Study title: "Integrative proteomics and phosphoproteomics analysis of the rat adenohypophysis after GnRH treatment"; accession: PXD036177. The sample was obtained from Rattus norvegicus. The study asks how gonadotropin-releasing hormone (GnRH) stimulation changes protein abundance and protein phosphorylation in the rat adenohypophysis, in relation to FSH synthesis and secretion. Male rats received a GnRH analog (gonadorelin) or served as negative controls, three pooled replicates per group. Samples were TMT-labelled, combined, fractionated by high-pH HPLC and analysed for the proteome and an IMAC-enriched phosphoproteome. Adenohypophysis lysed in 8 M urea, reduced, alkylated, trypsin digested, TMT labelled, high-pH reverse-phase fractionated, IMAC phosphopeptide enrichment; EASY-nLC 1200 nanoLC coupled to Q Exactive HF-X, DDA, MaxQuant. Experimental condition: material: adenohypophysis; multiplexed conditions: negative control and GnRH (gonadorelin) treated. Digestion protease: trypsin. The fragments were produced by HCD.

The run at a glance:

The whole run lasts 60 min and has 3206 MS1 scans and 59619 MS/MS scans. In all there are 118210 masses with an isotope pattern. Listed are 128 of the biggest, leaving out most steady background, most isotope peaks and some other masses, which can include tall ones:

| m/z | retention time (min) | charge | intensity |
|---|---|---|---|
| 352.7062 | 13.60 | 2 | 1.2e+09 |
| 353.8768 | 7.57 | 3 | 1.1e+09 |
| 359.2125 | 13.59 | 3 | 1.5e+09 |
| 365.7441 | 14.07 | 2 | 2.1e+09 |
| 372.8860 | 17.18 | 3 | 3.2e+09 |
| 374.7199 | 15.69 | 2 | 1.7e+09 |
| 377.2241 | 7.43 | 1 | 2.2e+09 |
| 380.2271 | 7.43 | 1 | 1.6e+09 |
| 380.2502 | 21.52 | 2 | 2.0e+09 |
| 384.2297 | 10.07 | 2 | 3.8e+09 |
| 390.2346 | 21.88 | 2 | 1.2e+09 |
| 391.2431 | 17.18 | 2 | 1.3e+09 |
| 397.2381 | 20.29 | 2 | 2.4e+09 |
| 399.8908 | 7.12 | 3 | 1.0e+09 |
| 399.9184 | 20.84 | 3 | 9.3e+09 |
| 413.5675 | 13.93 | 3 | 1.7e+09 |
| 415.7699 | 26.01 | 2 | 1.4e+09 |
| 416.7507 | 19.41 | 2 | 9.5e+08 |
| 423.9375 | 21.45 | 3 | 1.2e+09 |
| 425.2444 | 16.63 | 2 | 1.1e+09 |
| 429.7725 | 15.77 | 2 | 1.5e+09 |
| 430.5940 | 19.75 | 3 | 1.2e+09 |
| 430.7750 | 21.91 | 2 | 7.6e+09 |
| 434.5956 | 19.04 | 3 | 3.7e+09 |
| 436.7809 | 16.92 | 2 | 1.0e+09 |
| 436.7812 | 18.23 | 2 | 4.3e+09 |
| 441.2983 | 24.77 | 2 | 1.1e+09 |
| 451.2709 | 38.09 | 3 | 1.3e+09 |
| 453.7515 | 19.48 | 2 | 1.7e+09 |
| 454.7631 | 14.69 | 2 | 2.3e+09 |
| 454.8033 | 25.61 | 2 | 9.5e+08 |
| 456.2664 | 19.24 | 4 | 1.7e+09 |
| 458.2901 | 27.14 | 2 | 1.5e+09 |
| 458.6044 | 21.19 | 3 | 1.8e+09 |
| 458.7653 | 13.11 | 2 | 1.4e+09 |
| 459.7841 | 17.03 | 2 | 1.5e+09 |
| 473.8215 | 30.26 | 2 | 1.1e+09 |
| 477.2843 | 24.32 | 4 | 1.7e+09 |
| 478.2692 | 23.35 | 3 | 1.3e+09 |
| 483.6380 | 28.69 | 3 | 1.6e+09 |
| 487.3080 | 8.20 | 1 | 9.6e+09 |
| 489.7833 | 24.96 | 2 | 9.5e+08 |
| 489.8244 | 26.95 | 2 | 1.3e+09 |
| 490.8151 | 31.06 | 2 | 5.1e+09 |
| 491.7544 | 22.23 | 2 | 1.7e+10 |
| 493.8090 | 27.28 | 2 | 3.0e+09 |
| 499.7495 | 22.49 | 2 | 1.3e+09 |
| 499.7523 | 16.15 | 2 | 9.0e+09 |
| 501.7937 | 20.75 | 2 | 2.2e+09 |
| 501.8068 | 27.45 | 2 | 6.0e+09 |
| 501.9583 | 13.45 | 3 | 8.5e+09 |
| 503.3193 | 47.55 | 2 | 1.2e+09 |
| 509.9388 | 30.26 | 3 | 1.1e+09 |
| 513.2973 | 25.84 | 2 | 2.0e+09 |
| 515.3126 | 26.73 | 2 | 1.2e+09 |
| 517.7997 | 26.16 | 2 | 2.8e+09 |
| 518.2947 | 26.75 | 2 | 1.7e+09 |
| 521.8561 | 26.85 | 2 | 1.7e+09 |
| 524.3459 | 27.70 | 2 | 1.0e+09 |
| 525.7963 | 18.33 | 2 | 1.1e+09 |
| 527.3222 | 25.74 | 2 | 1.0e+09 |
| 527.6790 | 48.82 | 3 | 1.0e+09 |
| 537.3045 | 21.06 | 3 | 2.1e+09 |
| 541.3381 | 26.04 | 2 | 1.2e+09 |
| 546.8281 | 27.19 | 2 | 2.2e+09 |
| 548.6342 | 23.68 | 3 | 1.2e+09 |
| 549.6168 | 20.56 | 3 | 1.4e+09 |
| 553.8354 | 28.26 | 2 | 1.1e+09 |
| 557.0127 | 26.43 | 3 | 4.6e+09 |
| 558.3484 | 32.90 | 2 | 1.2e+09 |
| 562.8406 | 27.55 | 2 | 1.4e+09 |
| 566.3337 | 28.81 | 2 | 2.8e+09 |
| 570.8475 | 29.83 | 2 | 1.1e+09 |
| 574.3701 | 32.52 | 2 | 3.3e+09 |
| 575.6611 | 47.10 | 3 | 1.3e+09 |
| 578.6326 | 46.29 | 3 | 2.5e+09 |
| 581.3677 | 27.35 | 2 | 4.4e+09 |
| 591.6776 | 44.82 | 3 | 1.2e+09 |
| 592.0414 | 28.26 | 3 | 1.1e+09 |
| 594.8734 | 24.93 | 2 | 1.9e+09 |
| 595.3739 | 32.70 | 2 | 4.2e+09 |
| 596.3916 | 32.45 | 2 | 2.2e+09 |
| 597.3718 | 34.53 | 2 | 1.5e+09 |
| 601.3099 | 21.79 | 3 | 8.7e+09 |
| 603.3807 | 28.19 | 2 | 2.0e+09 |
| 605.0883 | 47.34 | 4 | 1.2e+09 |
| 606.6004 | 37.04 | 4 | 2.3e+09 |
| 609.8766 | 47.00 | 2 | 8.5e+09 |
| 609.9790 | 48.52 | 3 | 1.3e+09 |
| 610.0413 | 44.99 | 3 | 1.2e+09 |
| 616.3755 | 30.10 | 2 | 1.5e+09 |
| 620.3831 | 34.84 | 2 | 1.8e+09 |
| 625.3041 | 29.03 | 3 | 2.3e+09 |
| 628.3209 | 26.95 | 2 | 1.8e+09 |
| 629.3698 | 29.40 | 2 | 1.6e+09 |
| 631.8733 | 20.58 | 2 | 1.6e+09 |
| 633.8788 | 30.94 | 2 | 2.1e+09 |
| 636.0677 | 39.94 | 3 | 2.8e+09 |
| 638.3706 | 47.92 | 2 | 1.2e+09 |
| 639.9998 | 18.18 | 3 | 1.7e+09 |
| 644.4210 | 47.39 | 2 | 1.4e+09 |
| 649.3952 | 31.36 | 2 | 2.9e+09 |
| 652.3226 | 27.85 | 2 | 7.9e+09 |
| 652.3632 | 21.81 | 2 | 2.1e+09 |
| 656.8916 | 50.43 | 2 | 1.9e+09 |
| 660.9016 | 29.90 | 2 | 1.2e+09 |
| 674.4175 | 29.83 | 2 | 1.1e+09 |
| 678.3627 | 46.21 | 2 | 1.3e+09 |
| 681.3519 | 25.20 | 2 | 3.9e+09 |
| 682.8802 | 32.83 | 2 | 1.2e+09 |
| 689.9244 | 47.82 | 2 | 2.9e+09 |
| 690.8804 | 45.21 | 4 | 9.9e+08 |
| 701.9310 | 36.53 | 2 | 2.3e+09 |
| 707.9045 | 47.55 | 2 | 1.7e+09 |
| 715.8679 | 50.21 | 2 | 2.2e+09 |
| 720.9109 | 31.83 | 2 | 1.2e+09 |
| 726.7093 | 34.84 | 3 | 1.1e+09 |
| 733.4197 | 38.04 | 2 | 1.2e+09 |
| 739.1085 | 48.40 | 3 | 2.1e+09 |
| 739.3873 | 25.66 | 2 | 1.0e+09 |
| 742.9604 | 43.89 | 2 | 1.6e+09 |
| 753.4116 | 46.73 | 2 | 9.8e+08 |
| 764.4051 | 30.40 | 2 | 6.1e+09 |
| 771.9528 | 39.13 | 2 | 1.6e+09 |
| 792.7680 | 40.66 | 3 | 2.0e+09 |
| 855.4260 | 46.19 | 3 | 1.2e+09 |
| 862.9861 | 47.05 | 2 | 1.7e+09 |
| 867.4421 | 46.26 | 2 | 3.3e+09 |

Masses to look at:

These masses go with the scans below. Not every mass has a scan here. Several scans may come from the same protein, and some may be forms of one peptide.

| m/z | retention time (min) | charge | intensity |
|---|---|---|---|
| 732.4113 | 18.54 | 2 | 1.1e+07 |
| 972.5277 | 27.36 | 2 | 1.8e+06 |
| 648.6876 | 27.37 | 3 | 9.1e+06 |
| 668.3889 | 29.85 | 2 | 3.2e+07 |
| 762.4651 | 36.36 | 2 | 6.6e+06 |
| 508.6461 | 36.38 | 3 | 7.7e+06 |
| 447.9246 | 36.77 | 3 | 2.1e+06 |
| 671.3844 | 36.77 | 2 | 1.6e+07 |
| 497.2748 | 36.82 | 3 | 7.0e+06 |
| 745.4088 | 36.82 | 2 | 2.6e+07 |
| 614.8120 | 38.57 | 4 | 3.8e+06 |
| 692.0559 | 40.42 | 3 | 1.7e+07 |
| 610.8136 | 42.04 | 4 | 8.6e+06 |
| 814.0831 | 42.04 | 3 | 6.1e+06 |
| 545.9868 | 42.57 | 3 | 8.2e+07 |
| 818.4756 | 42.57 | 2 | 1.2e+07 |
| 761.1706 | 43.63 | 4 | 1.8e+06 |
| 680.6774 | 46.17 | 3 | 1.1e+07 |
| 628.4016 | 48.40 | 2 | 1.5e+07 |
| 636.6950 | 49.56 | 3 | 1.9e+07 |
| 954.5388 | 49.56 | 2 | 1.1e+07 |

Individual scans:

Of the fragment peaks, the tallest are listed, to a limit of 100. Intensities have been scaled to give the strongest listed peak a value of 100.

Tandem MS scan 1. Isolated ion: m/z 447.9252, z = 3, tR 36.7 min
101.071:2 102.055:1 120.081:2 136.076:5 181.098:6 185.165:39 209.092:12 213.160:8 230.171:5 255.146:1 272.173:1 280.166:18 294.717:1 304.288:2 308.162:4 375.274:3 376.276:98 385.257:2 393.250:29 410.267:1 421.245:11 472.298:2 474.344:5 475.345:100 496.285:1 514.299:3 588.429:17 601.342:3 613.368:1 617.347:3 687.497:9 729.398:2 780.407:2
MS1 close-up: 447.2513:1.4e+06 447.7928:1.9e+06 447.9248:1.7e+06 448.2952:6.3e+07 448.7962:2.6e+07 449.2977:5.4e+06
Fragment matches:
y2 +PR: 272.173
y3 +L: 385.257
y4 +E: 514.299
y5 +V: 613.368
b2 +[+229.1629]-EL: 472.298
b3 +E: 601.342
b4 +Q: 729.398
y2-NH3: 255.146
y4-H2O: 496.285
imm(Q): 101.071
imm(E): 102.055
cleaved tag: 230.171
Peptide candidates:
1. [+229.1629]-ELEQVELPR (prob. 0.90)
From: Out at first protein homolog (Oaf, Q6AYE5)

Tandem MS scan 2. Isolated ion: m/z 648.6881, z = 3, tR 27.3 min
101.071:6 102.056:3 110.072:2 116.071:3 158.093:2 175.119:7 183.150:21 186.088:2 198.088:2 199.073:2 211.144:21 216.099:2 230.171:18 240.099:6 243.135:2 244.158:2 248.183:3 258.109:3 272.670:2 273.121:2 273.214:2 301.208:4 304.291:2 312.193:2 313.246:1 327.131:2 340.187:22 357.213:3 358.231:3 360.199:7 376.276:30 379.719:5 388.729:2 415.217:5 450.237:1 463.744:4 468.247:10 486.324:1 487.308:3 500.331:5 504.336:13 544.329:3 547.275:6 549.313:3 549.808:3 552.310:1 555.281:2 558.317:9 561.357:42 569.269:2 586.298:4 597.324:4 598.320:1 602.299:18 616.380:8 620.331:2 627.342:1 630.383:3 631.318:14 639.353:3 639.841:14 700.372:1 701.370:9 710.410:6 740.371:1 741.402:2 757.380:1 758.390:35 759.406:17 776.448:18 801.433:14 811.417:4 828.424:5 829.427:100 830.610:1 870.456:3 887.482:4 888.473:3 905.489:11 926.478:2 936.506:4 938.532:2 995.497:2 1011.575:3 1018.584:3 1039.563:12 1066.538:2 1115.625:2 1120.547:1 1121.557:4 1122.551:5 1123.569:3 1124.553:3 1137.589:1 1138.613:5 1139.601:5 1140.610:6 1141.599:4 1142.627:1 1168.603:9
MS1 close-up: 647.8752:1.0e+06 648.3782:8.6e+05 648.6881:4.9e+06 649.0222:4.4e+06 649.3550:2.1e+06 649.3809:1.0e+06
Fragment matches:
y1 +K[+229.1629]: 376.276
y2 +Q: 504.336
y3 +G: 561.357
y5 +QS: 776.448
y5++: 388.729
y6 +E: 905.489
y7 +L: 1018.584
y8 +P: 1115.625
y8++: 558.317
b1 +[+229.1629]-Q: 358.231
b3 +ED: 602.299
b4 +V: 701.370
b5 +G: 758.390
b6 +A: 829.427
b7 +P: 926.478
b8 +L: 1039.563
b9 +E: 1168.603
y2-H2O: 486.324
y2-NH3: 487.308
y2-NH3++: 244.158
y3-NH3: 544.329
y3-NH3++: 272.670
y4-H2O: 630.383
y5-H2O++: 379.719
y6-H2O: 887.482
y6-NH3: 888.473
y8-H2O++: 549.313
y8-NH3++: 549.808
b5-H2O: 740.371
b6-H2O: 811.417
a6: 801.433
a8: 1011.575
a9: 1140.610
int(GQ-CO): 158.093
int(PL-CO): 183.150
int(GQ): 186.088
int(QS-H2O): 198.088
int(PL): 211.144
int(QS): 216.099
int(EQ-H2O): 240.099
int(LE): 243.135
int(EQ): 258.109
int(QSG): 273.121
int(PLE): 340.187
int(PLEQ): 468.247
int(PLEQS): 555.281
imm(Q): 101.071
imm(E): 102.056
cleaved tag: 230.171
Peptide candidates:
1. [+229.1629]-QEDVGAPLEQSGQK[+229.1629] (prob. 0.99)
From: Epidermal growth factor receptor kinase substrate 8-like protein 2 (Eps8l2_predicted, A6HXU8)

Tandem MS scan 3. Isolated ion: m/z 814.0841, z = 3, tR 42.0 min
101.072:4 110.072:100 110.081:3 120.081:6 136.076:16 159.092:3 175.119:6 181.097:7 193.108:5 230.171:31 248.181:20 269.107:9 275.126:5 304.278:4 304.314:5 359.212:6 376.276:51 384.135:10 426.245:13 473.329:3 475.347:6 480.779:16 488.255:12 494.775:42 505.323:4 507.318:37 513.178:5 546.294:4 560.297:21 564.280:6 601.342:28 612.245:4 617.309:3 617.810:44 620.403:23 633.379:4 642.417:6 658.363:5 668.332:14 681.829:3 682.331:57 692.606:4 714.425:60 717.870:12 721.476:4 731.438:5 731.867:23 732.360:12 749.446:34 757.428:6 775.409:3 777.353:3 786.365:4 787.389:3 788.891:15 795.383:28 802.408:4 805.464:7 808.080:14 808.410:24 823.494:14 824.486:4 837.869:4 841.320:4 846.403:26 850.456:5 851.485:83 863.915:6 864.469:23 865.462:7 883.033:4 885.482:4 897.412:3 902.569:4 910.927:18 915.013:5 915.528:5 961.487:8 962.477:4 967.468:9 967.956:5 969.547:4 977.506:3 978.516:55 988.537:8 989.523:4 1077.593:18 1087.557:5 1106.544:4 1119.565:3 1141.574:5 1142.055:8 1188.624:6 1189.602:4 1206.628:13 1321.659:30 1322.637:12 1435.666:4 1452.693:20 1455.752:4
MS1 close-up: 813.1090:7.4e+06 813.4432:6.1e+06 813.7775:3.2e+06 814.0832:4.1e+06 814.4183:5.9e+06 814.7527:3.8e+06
Fragment matches:
y1 +K[+229.1629]: 376.276
y2 +M: 507.318
y3 +L: 620.403
y4 +E: 749.446
y5 +D: 864.469
y6 +N: 978.516
y7 +V: 1077.593
y8 +E: 1206.628
y9 +D: 1321.659
y10 +M: 1452.693
y11++ +H: 795.383
y12++ +H: 863.915
b1 +[+229.1629]-E: 359.212
b2 +E: 488.255
b3 +L: 601.342
b4 +I: 714.425
b5 +H: 851.485
b5++: 426.245
b6 +H: 988.537
b6++: 494.775
b7++ +M: 560.297
b8++ +D: 617.810
b9++ +E: 682.331
b10++ +V: 731.867
b11++ +N: 788.891
b12++ +D: 846.403
b13++ +E: 910.927
b14++ +L: 967.468
y4-H2O: 731.438
y6-NH3: 961.487
y8-H2O: 1188.624
y8-NH3: 1189.602
y10-NH3: 1435.666
a5: 823.494
precursor-H2O+++: 808.080
precursor-NH3+++: 808.410
int(HM): 269.107
int(HH): 275.126
int(HMD): 384.135
int(HMDE): 513.178
imm(H): 110.072
cleaved tag: 230.171
Peptide candidates:
1. [+229.1629]-EELIHHMDEVNDELMK[+229.1629] (prob. 0.99)
From: Epidermal growth factor receptor kinase substrate 8-like protein 2 (Eps8l2_predicted, A6HXU8)

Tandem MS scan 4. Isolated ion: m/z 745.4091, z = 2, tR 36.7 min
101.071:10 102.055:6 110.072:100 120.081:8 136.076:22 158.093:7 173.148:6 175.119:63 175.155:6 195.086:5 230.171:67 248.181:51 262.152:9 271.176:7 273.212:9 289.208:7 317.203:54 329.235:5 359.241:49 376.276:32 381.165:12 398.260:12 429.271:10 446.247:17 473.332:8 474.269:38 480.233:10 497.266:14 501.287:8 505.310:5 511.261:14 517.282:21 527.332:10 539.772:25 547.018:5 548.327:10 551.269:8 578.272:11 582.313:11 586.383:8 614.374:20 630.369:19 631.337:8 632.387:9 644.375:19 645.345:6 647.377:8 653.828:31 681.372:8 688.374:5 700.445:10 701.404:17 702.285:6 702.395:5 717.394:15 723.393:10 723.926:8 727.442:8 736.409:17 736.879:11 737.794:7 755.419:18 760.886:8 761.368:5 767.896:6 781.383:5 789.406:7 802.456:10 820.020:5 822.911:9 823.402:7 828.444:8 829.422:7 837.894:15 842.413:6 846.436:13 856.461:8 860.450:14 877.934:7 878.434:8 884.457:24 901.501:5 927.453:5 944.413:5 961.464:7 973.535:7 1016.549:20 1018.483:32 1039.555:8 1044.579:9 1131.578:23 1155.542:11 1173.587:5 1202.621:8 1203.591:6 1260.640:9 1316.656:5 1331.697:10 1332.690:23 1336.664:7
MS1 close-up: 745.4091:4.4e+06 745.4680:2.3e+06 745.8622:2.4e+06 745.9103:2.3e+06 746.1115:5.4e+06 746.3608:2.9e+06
Fragment matches:
y1 +R: 175.119
y3 +AI: 359.241
y4 +D: 474.269
y7 +TVD: 789.406
y8 +A: 860.450
y9 +I: 973.535
y10 +A: 1044.579
b1 +[+229.1629]-S: 317.203
b2 +E: 446.247
b3 +A: 517.282
b4 +I: 630.369
b5 +A: 701.404
b6 +T: 802.456
b8 +VD: 1016.549
b9 +D: 1131.578
b10 +A: 1202.621
y1-NH3: 158.093
y2-NH3: 271.176
a1: 289.208
precursor-H2O++: 736.409
imm(E): 102.055
cleaved tag: 230.171
Peptide candidates:
1. [+229.1629]-SEAIATVDDAIR (prob. 0.99)
From: Epidermal growth factor receptor kinase substrate 8-like protein 2 (Eps8l2_predicted, A6HXU8)

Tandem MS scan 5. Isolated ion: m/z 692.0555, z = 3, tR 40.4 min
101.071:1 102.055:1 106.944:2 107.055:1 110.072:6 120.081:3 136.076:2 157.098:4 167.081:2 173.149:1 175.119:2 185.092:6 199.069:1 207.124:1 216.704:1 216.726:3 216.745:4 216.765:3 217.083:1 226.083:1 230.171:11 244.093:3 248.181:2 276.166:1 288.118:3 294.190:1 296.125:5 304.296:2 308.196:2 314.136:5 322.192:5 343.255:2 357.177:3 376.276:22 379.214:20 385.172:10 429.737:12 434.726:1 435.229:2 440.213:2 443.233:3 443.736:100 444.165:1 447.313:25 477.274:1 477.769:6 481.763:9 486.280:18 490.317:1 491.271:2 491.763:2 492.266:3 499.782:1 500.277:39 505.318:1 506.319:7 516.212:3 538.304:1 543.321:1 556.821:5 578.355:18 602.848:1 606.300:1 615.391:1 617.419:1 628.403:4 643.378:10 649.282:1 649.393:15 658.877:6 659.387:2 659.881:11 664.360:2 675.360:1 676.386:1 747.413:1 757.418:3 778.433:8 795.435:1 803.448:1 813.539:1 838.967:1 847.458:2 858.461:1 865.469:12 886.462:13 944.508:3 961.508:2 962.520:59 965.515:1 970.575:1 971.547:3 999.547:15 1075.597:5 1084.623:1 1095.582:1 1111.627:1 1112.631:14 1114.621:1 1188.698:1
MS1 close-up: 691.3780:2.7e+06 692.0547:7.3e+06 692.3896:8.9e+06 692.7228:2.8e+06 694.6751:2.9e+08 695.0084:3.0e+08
Fragment matches:
y1 +K[+229.1629]: 376.276
y2 +A: 447.313
y3 +M: 578.355
y4 +A: 649.393
y5 +E: 778.433
y6 +S: 865.469
y7 +P: 962.520
y7++: 481.763
y8 +I: 1075.597
y8++: 538.304
y9 +I: 1188.698
b1 +[+229.1629]-L: 343.255
b2 +Y: 506.319
b3 +H: 643.378
b3++: 322.192
b4 +N: 757.418
b4++: 379.214
b5 +E: 886.462
b5++: 443.736
b6 +I: 999.547
b6++: 500.277
b7 +I: 1112.631
b7++: 556.821
y6-H2O: 847.458
y7-H2O: 944.508
b5-H2O++: 434.726
b6-H2O++: 491.271
b6-NH3++: 491.763
a6: 971.547
int(PS-CO): 157.098
int(PS-H2O): 167.081
int(PS): 185.092
int(SE): 217.083
int(NE-H2O): 226.083
int(NE): 244.093
int(SEA): 288.118
int(PSE-H2O): 296.125
int(PSE): 314.136
int(NEI): 357.177
int(PSEA): 385.172
int(PSEAM): 516.212
imm(E): 102.055
imm(H): 110.072
imm(Y): 136.076
cleaved tag: 230.171
b6-NH3++ iso1: 492.266
Peptide candidates:
1. [+229.1629]-LYHNEIIPSEAMAK[+229.1629] (prob. 0.99)
From: Out at first protein homolog (Oaf, Q6AYE5)

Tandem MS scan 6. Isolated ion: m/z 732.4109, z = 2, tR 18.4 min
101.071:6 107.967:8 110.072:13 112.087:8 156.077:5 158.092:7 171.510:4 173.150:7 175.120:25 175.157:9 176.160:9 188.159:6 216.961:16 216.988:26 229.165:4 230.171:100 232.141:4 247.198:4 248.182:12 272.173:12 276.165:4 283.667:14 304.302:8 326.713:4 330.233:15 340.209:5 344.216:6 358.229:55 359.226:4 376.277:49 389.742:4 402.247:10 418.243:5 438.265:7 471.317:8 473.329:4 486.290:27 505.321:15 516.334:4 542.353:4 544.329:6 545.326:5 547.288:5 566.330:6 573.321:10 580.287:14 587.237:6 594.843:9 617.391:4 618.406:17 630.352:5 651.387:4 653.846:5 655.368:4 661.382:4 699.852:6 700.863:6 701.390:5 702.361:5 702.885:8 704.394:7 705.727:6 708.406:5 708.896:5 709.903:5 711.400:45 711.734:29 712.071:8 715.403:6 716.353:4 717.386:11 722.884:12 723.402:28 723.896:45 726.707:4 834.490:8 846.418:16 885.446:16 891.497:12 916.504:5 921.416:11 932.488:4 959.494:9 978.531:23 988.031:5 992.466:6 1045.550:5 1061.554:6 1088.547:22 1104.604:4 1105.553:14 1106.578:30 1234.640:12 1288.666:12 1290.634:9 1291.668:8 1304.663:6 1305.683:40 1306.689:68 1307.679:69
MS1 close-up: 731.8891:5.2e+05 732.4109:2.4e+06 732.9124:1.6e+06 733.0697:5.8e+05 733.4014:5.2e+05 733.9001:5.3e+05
Fragment matches:
y1 +K[+229.1629]: 376.277
y2 +E: 505.321
y3 +L: 618.406
y5 +SE: 834.490
y6 +G: 891.497
y7 +S: 978.531
y8 +Q: 1106.578
b1 +[+229.1629]-Q: 358.229
b2 +Q: 486.290
b3 +S: 573.321
b4 +G: 630.352
b5 +S: 717.386
b6 +E: 846.418
b7 +L: 959.494
b8 +E: 1088.547
a1: 330.233
a3: 545.326
precursor-H2O++: 723.402
precursor-NH3++: 723.896
imm(Q): 101.071
cleaved tag: 230.171
Peptide candidates:
1. [+229.1629]-QQSGSELEK[+229.1629] (prob. 0.99)
From: Epidermal growth factor receptor kinase substrate 8-like protein 2 (Eps8l2_predicted, A6HXU8)

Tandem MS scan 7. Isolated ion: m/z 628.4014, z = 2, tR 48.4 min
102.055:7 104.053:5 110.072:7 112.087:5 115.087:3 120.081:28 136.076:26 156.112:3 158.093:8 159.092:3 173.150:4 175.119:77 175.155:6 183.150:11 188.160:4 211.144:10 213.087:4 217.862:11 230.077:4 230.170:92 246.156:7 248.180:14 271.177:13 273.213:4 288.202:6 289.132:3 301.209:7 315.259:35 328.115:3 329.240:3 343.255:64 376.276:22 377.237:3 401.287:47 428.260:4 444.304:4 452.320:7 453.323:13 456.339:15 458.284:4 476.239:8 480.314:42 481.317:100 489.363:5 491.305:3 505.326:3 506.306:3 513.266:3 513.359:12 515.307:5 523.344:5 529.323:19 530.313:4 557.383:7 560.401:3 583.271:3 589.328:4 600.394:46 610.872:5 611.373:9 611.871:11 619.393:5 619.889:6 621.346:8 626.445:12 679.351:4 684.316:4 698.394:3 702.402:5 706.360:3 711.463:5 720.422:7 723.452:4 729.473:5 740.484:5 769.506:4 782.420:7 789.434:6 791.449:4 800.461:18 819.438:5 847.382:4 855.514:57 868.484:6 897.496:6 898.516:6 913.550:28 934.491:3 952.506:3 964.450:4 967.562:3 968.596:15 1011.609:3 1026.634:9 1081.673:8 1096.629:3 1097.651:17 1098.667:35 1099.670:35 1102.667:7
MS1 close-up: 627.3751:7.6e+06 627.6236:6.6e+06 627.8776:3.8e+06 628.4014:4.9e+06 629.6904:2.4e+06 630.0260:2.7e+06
Fragment matches:
y1 +R: 175.119
y2 +I: 288.202
y3 +I: 401.287
y7: 800.461
y8 +I: 913.550
b1 +[+229.1629]-I: 343.255
b2 +I: 456.339
b3 +G: 513.359
b4 +I: 626.445
b5 +N: 740.484
b6 +D: 855.514
b7 +I: 968.596
b8 +I: 1081.673
y1-NH3: 158.093
y2-NH3: 271.177
b5-NH3: 723.452
a1: 315.259
precursor-H2O++: 619.393
precursor-NH3++: 619.889
imm(R-NH3): 112.087
cleaved tag: 230.170
Peptide candidates:
1. [+229.1629]-IIGINDIIR (prob. 0.99)
From: Mitogen-activated protein kinase 1 (Mapk1, P63086)

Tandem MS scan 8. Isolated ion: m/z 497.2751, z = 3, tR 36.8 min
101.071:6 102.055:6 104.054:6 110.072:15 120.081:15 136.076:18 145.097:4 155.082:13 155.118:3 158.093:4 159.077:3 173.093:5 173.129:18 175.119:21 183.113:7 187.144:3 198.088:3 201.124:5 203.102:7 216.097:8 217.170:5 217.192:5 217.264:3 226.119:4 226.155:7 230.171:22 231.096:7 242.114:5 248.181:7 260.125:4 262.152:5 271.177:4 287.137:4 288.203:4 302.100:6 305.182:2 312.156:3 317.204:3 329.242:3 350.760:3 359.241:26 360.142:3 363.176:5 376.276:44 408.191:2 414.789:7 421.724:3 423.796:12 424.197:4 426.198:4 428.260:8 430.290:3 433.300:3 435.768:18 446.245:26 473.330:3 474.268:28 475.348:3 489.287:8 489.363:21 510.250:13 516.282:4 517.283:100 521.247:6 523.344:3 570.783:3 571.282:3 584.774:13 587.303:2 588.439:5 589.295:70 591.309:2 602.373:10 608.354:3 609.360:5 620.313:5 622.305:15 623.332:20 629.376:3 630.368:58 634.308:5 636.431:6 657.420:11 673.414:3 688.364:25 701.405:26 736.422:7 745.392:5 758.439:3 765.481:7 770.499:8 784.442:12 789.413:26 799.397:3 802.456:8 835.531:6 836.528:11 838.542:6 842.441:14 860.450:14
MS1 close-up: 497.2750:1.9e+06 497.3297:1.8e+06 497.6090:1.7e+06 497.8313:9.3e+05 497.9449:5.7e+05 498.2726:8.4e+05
Same neutral mass as scan 4, at another charge and at about the same time. Recurring here: that scan's b4, b5, b6, y1, y3, y4, y7 and y8.
Fragment matches:
y1 +R: 175.119
y2 +I: 288.203
y3 +A: 359.241
y4 +D: 474.268
y5 +D: 589.295
y6 +V: 688.364
y7 +T: 789.413
y8 +A: 860.450
b1 +[+229.1629]-S: 317.204
b2 +E: 446.245
b3 +A: 517.283
b4 +I: 630.368
b5 +A: 701.405
b6 +T: 802.456
y1-NH3: 158.093
y2-NH3: 271.177
y5-H2O: 571.282
y8-H2O: 842.441
y8-H2O++: 421.724
b6-H2O: 784.442
a3: 489.287
a4: 602.373
a5: 673.414
int(AT-CO): 145.097
int(AT-H2O): 155.082
int(AT): 173.093
int(TV-CO): 173.129
int(TV-H2O): 183.113
int(TV): 201.124
int(DDA): 302.100
imm(E): 102.055
cleaved tag: 230.171
Peptide candidates:
1. [+229.1629]-SEAIATVDDAIR (prob. 0.99)
From: Epidermal growth factor receptor kinase substrate 8-like protein 2 (Eps8l2_predicted, A6HXU8)

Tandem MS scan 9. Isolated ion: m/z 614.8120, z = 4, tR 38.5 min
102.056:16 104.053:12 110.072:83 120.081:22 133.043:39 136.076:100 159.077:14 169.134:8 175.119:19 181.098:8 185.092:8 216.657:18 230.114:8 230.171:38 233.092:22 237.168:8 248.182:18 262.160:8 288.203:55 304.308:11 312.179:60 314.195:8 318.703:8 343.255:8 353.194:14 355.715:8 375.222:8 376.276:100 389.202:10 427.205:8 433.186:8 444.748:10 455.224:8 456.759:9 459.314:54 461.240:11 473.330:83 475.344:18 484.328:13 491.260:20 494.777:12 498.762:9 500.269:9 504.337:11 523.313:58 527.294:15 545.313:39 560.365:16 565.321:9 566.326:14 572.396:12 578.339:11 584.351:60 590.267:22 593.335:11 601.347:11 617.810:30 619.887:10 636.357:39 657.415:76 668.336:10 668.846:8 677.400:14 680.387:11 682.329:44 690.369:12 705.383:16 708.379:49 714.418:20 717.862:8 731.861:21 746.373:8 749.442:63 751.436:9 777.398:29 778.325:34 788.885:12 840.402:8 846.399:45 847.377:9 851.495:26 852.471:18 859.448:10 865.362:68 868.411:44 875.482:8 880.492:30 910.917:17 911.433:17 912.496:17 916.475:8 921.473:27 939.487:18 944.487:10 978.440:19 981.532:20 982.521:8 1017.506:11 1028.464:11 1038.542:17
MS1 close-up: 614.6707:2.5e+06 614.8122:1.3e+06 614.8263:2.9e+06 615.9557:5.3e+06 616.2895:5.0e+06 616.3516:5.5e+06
Against scan 3, this peptide measures about 15.99 Da heavier. Recurring here: that scan's b6++, b8++, b9++, b10++, b11++, b12++, b13++ and y1. Shifted by that mass: scan 3's y2 to 523.313.
Fragment matches:
y1 +K[+229.1629]: 376.276
y2 +M[+15.9949]: 523.313
y2++: 262.160
y3++ +L: 318.703
b3 +[+229.1629]-EEL: 601.347
b4 +I: 714.418
b5 +H: 851.495
b6++ +H: 494.777
b8++ +MD: 617.810
b9++ +E: 682.329
b9+++: 455.224
b10++ +V: 731.861
b11++ +N: 788.885
b12++ +D: 846.399
b13++ +E: 910.917
y2-CH4SO: 459.314
y3-CH4SO: 572.396
imm(E): 102.056
imm(M): 104.053
imm(H): 110.072
cleaved tag: 230.171
Peptide candidates:
1. [+229.1629]-EELIHHMDEVNDELM[+15.9949]K[+229.1629] (prob. 0.99)
From: Epidermal growth factor receptor kinase substrate 8-like protein 2 (Eps8l2_predicted, A6HXU8)

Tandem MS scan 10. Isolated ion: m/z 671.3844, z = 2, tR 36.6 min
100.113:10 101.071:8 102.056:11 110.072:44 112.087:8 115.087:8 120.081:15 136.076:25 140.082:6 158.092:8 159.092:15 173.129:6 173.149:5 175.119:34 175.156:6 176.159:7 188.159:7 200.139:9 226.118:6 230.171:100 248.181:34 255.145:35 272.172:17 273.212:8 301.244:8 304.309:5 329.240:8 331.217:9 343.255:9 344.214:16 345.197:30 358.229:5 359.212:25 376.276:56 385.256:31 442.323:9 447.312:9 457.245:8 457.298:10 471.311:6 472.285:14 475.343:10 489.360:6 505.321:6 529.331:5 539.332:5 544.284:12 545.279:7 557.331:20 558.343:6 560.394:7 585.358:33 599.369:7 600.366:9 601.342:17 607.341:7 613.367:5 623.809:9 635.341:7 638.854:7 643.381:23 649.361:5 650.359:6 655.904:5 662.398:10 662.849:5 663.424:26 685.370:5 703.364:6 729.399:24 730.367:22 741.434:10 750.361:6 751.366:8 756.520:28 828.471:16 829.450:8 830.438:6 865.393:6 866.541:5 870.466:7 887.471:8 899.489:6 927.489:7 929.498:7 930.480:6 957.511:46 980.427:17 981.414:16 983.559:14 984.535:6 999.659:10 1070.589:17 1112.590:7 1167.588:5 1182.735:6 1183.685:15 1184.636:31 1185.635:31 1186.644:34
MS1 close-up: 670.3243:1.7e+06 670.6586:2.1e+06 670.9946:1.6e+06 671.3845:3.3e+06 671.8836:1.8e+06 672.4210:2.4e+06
Same neutral mass as scan 1, at another charge and at about the same time. Shared peaks include scan 1's b3, b4, y2, y3 and y5.
Fragment matches:
y1 +R: 175.119
y2 +P: 272.172
y3 +L: 385.256
y5 +VE: 613.367
y6 +Q: 741.434
y7 +E: 870.466
y8 +L: 983.559
b1 +[+229.1629]-E: 359.212
b3 +LE: 601.342
b4 +Q: 729.399
b5 +V: 828.471
b6 +E: 957.511
b7 +L: 1070.589
y1-NH3: 158.092
y2-NH3: 255.145
a1: 331.217
imm(Q): 101.071
imm(E): 102.056
imm(R-NH3): 112.087
cleaved tag: 230.171
Peptide candidates:
1. [+229.1629]-ELEQVELPR (prob. 0.99)
From: Out at first protein homolog (Oaf, Q6AYE5)

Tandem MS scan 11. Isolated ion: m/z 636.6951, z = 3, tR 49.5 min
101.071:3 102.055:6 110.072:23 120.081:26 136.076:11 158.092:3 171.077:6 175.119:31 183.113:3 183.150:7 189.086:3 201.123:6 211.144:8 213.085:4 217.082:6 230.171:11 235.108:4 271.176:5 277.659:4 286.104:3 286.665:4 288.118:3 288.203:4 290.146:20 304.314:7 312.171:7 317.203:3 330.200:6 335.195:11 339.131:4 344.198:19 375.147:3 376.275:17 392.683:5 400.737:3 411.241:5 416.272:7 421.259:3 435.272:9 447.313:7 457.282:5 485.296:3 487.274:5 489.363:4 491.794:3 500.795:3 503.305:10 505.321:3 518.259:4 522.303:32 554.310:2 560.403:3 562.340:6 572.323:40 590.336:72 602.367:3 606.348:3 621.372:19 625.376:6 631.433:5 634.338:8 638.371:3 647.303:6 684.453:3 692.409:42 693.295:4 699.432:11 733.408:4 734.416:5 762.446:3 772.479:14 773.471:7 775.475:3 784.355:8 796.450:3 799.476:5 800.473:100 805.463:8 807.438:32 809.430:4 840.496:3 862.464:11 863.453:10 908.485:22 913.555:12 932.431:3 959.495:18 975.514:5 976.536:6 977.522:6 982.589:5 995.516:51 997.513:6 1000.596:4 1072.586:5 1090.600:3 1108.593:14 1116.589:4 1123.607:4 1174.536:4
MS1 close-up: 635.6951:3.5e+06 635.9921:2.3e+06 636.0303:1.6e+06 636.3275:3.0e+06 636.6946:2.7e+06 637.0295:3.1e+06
Fragment matches:
y1 +R: 175.119
y2 +L: 288.203
y3 +F: 435.272
y4 +S: 522.303
y5 +V: 621.372
y6 +A: 692.409
y7 +D: 807.438
y8 +T: 908.485
y9 +S: 995.516
y10 +L: 1108.593
b1 +[+229.1629]-S: 317.203
b2 +V: 416.272
b3 +S: 503.305
b4 +S: 590.336
b6 +PL: 800.473
b7 +L: 913.555
b8 +S: 1000.596
y1-NH3: 158.092
y2-NH3: 271.176
y10-H2O: 1090.600
b3-H2O: 485.296
b4-H2O: 572.323
b8-H2O: 982.589
a4: 562.340
a6: 772.479
int(ST-H2O): 171.077
int(LS-H2O): 183.113
int(PL-CO): 183.150
int(ST): 189.086
int(LS): 201.123
int(PL): 211.144
int(TD): 217.082
int(SF): 235.108
int(TDA): 288.118
imm(F): 120.081
cleaved tag: 230.171
Peptide candidates:
1. [+229.1629]-SVSSPLLSTDAVSFLR (prob. 0.99)
From: Epidermal growth factor receptor kinase substrate 8-like protein 2 (Eps8l2_predicted, A6HXU8)

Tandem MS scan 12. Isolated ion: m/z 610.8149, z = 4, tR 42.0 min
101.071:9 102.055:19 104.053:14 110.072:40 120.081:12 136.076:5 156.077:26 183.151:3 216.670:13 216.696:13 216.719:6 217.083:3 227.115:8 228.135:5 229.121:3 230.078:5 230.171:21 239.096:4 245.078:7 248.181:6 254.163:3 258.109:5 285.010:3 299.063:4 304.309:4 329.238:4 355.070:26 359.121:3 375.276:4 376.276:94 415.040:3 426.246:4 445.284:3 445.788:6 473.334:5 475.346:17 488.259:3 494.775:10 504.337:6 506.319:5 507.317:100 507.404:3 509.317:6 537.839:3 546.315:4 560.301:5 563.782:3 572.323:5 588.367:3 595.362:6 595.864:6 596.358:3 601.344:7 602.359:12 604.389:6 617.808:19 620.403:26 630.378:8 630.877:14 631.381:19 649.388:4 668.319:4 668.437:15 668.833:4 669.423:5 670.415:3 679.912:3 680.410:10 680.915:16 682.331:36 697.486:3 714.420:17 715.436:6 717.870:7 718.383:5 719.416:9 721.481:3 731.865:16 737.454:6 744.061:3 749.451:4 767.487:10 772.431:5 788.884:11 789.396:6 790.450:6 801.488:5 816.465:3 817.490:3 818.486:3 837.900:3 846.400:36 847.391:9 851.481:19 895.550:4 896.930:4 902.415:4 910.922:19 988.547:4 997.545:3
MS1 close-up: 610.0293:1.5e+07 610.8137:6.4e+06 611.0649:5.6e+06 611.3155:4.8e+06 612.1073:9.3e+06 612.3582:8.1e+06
The same neutral mass as scan 3, at another charge and at about the same time. Recurring here: that scan's b10++, b11++, b12++, b13++, y1, y2, y3 and y4.
Fragment matches:
y1 +K[+229.1629]: 376.276
y2 +M: 507.317
y2++: 254.163
y3 +L: 620.403
y4 +E: 749.451
b2 +[+229.1629]-EE: 488.259
b3 +L: 601.344
b4 +I: 714.420
b5 +H: 851.481
b5++: 426.246
b6 +H: 988.547
b6++: 494.775
b7++ +M: 560.301
b8++ +D: 617.808
b9++ +E: 682.331
b10++ +V: 731.865
b11++ +N: 788.884
b12++ +D: 846.400
b13++ +E: 910.922
b12-NH3++: 837.900
b13-NH3++: 902.415
int(DE-CO): 217.083
int(EV): 229.121
int(ND): 230.078
int(DE): 245.078
int(NDE): 359.121
imm(E): 102.055
imm(M): 104.053
imm(H): 110.072
cleaved tag: 230.171
Peptide candidates:
1. [+229.1629]-EELIHHMDEVNDELMK[+229.1629] (prob. 0.99)
From: Epidermal growth factor receptor kinase substrate 8-like protein 2 (Eps8l2_predicted, A6HXU8)

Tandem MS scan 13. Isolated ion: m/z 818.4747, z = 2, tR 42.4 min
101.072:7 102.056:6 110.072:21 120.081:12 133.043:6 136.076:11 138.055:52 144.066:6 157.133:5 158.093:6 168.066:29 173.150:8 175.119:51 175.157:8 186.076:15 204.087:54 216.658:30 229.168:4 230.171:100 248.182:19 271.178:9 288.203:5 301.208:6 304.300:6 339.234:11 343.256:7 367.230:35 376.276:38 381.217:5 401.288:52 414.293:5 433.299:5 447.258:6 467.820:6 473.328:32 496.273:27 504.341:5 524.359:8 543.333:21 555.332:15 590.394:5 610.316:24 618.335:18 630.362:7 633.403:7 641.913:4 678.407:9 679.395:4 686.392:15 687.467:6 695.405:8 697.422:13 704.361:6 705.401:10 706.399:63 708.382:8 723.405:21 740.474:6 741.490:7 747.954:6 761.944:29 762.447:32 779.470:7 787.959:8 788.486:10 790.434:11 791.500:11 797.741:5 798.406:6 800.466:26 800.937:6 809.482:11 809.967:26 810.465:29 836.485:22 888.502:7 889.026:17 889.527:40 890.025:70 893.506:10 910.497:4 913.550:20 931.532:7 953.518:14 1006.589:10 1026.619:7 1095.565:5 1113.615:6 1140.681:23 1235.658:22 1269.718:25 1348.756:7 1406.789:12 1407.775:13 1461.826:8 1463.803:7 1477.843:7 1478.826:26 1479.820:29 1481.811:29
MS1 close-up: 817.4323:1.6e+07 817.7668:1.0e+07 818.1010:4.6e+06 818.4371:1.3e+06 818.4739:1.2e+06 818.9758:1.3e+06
Compared with scan 7, the neutral mass is about 380.15 Da heavier. Shared peaks include that scan's y1, y2, y3, y7 and y8. Moved by the same mass: scan 7's b1 to 723.405 (b4 here), b2 to 836.485 (b5 here), b3 to 893.506 (b6 here), b4 to 1006.589 (b7 here), b6 to 1235.658 (b9 here).
Fragment matches:
y1 +R: 175.119
y2 +I: 288.203
y3 +I: 401.288
y5 +ND: 630.362
y7 +GI: 800.466
y8 +I: 913.550
y10 +NI: 1140.681
y11 +E: 1269.718
b1 +[+229.1629]-H: 367.230
b2 +E: 496.273
b3 +N: 610.316
b4 +I: 723.405
b5 +I: 836.485
b6 +G: 893.506
b6++: 447.258
b7 +I: 1006.589
b9 +ND: 1235.658
b9++: 618.335
b10 +I: 1348.756
b11 +I: 1461.826
y1-NH3: 158.093
y2-NH3: 271.178
a1: 339.234
a4: 695.405
precursor-NH3++: 809.967
imm(E): 102.056
imm(H): 110.072
cleaved tag: 230.171
precursor-NH3++ iso1: 810.465
Peptide candidates:
1. [+229.1629]-HENIIGINDIIR (prob. 0.99)
From: Mitogen-activated protein kinase 1 (Mapk1, P63086)

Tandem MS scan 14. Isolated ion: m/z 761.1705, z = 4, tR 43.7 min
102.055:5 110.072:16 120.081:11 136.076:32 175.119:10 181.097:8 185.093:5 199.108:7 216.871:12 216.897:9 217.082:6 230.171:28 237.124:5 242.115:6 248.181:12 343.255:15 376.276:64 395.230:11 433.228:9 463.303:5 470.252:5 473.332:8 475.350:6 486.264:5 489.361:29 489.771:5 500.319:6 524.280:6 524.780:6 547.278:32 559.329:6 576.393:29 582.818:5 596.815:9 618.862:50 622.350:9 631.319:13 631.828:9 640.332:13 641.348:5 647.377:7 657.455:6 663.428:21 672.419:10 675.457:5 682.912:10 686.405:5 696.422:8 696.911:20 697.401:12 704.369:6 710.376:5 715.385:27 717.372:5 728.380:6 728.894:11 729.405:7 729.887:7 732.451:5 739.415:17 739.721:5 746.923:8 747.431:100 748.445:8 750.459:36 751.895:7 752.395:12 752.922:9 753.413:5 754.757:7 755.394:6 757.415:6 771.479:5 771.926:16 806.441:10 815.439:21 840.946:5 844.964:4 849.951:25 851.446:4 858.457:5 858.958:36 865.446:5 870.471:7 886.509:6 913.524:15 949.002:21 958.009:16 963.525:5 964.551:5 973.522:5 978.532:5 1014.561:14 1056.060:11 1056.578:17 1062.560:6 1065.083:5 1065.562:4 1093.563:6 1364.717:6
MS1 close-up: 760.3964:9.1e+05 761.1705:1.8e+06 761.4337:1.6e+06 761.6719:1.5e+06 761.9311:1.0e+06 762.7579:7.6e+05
Fragment matches:
y1 +K[+229.1629]: 376.276
y2 +L: 489.361
y3 +S: 576.393
y4 +S: 663.428
y5 +S: 750.459
y6 +Y: 913.524
y7 +T: 1014.561
b1 +[+229.1629]-I: 343.255
b5++: 500.319
b7++ +ED: 622.350
b9++ +AD: 715.385
b10++ +I: 771.926
b11++ +S: 815.439
b12++ +S: 858.958
b14++ +PT: 958.009
b16++ +LT: 1065.083
y5-H2O: 732.451
b11-H2O++: 806.441
b12-H2O++: 849.951
b14-H2O++: 949.002
b16-H2O++: 1056.060
imm(E): 102.055
imm(Y): 136.076
cleaved tag: 230.171
Peptide candidates:
1. [+229.1629]-IPSK[+229.1629]DEDADISSPTLTYSSSLK[+229.1629] (prob. 0.99)
From: Ladinin 1 (Lad1, G3V779)

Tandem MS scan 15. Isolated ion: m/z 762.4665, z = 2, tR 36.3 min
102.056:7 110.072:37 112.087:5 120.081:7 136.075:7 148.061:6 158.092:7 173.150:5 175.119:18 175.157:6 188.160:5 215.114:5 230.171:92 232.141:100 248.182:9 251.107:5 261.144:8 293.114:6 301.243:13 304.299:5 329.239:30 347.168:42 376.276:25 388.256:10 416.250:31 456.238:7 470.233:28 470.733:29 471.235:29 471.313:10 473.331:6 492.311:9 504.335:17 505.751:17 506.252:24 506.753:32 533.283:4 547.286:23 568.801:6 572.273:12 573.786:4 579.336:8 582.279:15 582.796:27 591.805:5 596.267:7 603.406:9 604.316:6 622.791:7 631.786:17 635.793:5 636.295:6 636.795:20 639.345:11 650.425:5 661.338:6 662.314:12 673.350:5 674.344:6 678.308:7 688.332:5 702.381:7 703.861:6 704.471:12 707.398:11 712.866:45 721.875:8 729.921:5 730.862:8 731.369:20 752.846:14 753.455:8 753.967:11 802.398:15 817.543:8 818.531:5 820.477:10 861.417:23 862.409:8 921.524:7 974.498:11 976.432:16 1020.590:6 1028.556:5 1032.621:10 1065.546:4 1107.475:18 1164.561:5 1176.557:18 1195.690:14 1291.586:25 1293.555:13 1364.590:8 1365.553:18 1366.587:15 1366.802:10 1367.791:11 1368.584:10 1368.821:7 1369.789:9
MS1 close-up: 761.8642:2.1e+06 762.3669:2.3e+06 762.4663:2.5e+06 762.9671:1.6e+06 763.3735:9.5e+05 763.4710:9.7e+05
Fragment matches:
y1 +K[+229.1629]: 376.276
y2 +Q: 504.335
y3 +V: 603.406
y5 +LT: 817.543
y7 +SQ: 1032.621
y8 +Y: 1195.690
b1 +[+229.1629]-V: 329.239
b3 +YS: 579.336
b4 +Q: 707.398
b5 +L: 820.477
b6 +T: 921.524
b7 +V: 1020.590
a1: 301.243
precursor-H2O++: 753.455
imm(Y): 136.075
cleaved tag: 230.171
Peptide candidates:
1. [+229.1629]-VYSQLTVQK[+229.1629] (prob. 0.90)
From: Epidermal growth factor receptor kinase substrate 8-like protein 2 (Eps8l2_predicted, A6HXU8)
Probably mixed in: [+229.1629]-WMGGAELSDDGR (2+), giving y1 175.119, y2 232.141, y3 347.168, b3 604.316, b4 661.338, y6 662.314, b6 861.417, b7 974.498, y10 976.432, y11 1107.475, b9 1176.557, b10 1291.586

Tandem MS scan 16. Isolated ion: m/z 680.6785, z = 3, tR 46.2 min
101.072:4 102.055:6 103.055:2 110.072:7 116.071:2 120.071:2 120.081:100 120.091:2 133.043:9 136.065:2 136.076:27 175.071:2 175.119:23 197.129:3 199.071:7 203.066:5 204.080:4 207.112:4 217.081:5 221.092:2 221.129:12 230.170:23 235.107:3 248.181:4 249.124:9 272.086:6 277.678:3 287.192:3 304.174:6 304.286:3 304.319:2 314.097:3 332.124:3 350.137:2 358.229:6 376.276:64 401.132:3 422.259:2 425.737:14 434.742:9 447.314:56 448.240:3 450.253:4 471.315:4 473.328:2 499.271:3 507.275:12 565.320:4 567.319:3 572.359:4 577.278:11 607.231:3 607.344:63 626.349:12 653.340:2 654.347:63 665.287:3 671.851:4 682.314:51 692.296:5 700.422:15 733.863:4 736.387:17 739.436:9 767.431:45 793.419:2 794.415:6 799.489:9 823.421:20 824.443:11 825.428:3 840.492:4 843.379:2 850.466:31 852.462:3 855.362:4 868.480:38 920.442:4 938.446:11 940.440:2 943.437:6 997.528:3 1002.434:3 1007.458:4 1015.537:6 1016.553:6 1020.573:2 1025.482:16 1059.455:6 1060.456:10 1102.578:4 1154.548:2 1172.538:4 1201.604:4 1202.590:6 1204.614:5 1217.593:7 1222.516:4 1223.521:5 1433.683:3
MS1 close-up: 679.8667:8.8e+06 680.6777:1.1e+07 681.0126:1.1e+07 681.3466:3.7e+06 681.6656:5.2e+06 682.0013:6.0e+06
Fragment matches:
y1 +K[+229.1629]: 376.276
y2 +A: 447.314
y3 +C[+57.0215]: 607.344
y3++: 304.174
y4 +E: 736.387
y5 +S: 823.421
y6 +D: 938.446
y7 +S: 1025.482
y8 +F: 1172.538
b1 +[+229.1629]-G: 287.192
b2 +Y: 450.253
b3 +G: 507.275
b4 +F: 654.347
b5 +I: 767.431
b6 +T: 868.480
b7 +F: 1015.537
b8 +S: 1102.578
b9 +D: 1217.593
b11 +SE: 1433.683
y6-H2O: 920.442
y7-H2O: 1007.458
y8-H2O: 1154.548
b6-H2O: 850.466
b7-H2O: 997.528
a2: 422.259
a4: 626.349
a5: 739.436
int(SD-CO): 175.071
int(SE-H2O): 199.071
int(SD): 203.066
int(FS-CO): 207.112
int(SE): 217.081
int(YG): 221.092
int(TF-CO): 221.129
int(FS): 235.107
int(TF): 249.124
int(FSD-H2O): 332.124
int(FSD): 350.137
imm(E): 102.055
imm(F): 120.081
imm(C(cam)): 133.043
imm(Y): 136.076
cleaved tag: 230.170
Peptide candidates:
1. [+229.1629]-GYGFITFSDSEC[+57.0215]AK[+229.1629] (prob. 0.99)
From: RNA-binding protein 39 (Rbm39, Q5BJP4)

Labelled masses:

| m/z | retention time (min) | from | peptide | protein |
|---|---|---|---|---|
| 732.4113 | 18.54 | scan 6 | [+229.1629]-QQSGSELEK[+229.1629] | Epidermal growth factor receptor kinase substrate 8-like protein 2 (A6HXU8) |
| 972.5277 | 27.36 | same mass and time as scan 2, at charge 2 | [+229.1629]-QEDVGAPLEQSGQK[+229.1629] | Epidermal growth factor receptor kinase substrate 8-like protein 2 (A6HXU8) |
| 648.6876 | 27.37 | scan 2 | [+229.1629]-QEDVGAPLEQSGQK[+229.1629] | Epidermal growth factor receptor kinase substrate 8-like protein 2 (A6HXU8) |
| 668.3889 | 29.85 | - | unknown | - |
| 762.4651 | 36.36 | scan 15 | [+229.1629]-VYSQLTVQK[+229.1629] | Epidermal growth factor receptor kinase substrate 8-like protein 2 (A6HXU8) |
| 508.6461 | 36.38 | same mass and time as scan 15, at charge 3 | [+229.1629]-VYSQLTVQK[+229.1629] | Epidermal growth factor receptor kinase substrate 8-like protein 2 (A6HXU8) |
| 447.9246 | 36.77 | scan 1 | [+229.1629]-ELEQVELPR | Oaf |
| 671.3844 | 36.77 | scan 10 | [+229.1629]-ELEQVELPR | Oaf |
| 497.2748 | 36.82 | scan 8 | [+229.1629]-SEAIATVDDAIR | Epidermal growth factor receptor kinase substrate 8-like protein 2 (A6HXU8) |
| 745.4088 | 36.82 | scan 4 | [+229.1629]-SEAIATVDDAIR | Epidermal growth factor receptor kinase substrate 8-like protein 2 (A6HXU8) |
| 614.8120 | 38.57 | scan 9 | [+229.1629]-EELIHHMDEVNDELM[+15.9949]K[+229.1629] | Epidermal growth factor receptor kinase substrate 8-like protein 2 (A6HXU8) |
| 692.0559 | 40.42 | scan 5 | [+229.1629]-LYHNEIIPSEAMAK[+229.1629] | Oaf |
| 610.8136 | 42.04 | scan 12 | [+229.1629]-EELIHHMDEVNDELMK[+229.1629] | Epidermal growth factor receptor kinase substrate 8-like protein 2 (A6HXU8) |
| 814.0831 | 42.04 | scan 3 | [+229.1629]-EELIHHMDEVNDELMK[+229.1629] | Epidermal growth factor receptor kinase substrate 8-like protein 2 (A6HXU8) |
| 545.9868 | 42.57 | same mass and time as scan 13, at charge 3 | [+229.1629]-HENIIGINDIIR | Mapk1 |
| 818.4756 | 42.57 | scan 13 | [+229.1629]-HENIIGINDIIR | Mapk1 |
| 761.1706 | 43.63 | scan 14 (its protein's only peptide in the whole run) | [+229.1629]-IPSK[+229.1629]DEDADISSPTLTYSSSLK[+229.1629] | Lad1 (rests on one peptide) |
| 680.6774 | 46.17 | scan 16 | [+229.1629]-GYGFITFSDSEC[+57.0215]AK[+229.1629] | Rbm39 |
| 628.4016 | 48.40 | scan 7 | [+229.1629]-IIGINDIIR | Mapk1 |
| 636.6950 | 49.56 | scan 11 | [+229.1629]-SVSSPLLSTDAVSFLR | Epidermal growth factor receptor kinase substrate 8-like protein 2 (A6HXU8) |
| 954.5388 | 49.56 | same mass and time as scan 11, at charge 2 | [+229.1629]-SVSSPLLSTDAVSFLR | Epidermal growth factor receptor kinase substrate 8-like protein 2 (A6HXU8) |

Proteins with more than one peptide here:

- Scans 1, 5 and 10: 2 peptides of Out at first protein homolog (Oaf, Q6AYE5). These scans cover residues 118-131 and 207-215 of its 282 residues.
- Scans 2, 3, 4, 6, 8, 9, 11, 12 and 15: 6 peptides of Epidermal growth factor receptor kinase substrate 8-like protein 2 (Eps8l2_predicted, A6HXU8). These scans cover residues 65-76, 369-384, 568-581, 601-616, 694-702 and 708-716 of its 743 residues.
- Scans 7 and 13: 2 peptides of Mitogen-activated protein kinase 1 (Mapk1, P63086). These scans cover residues 78-89 of its 358 residues.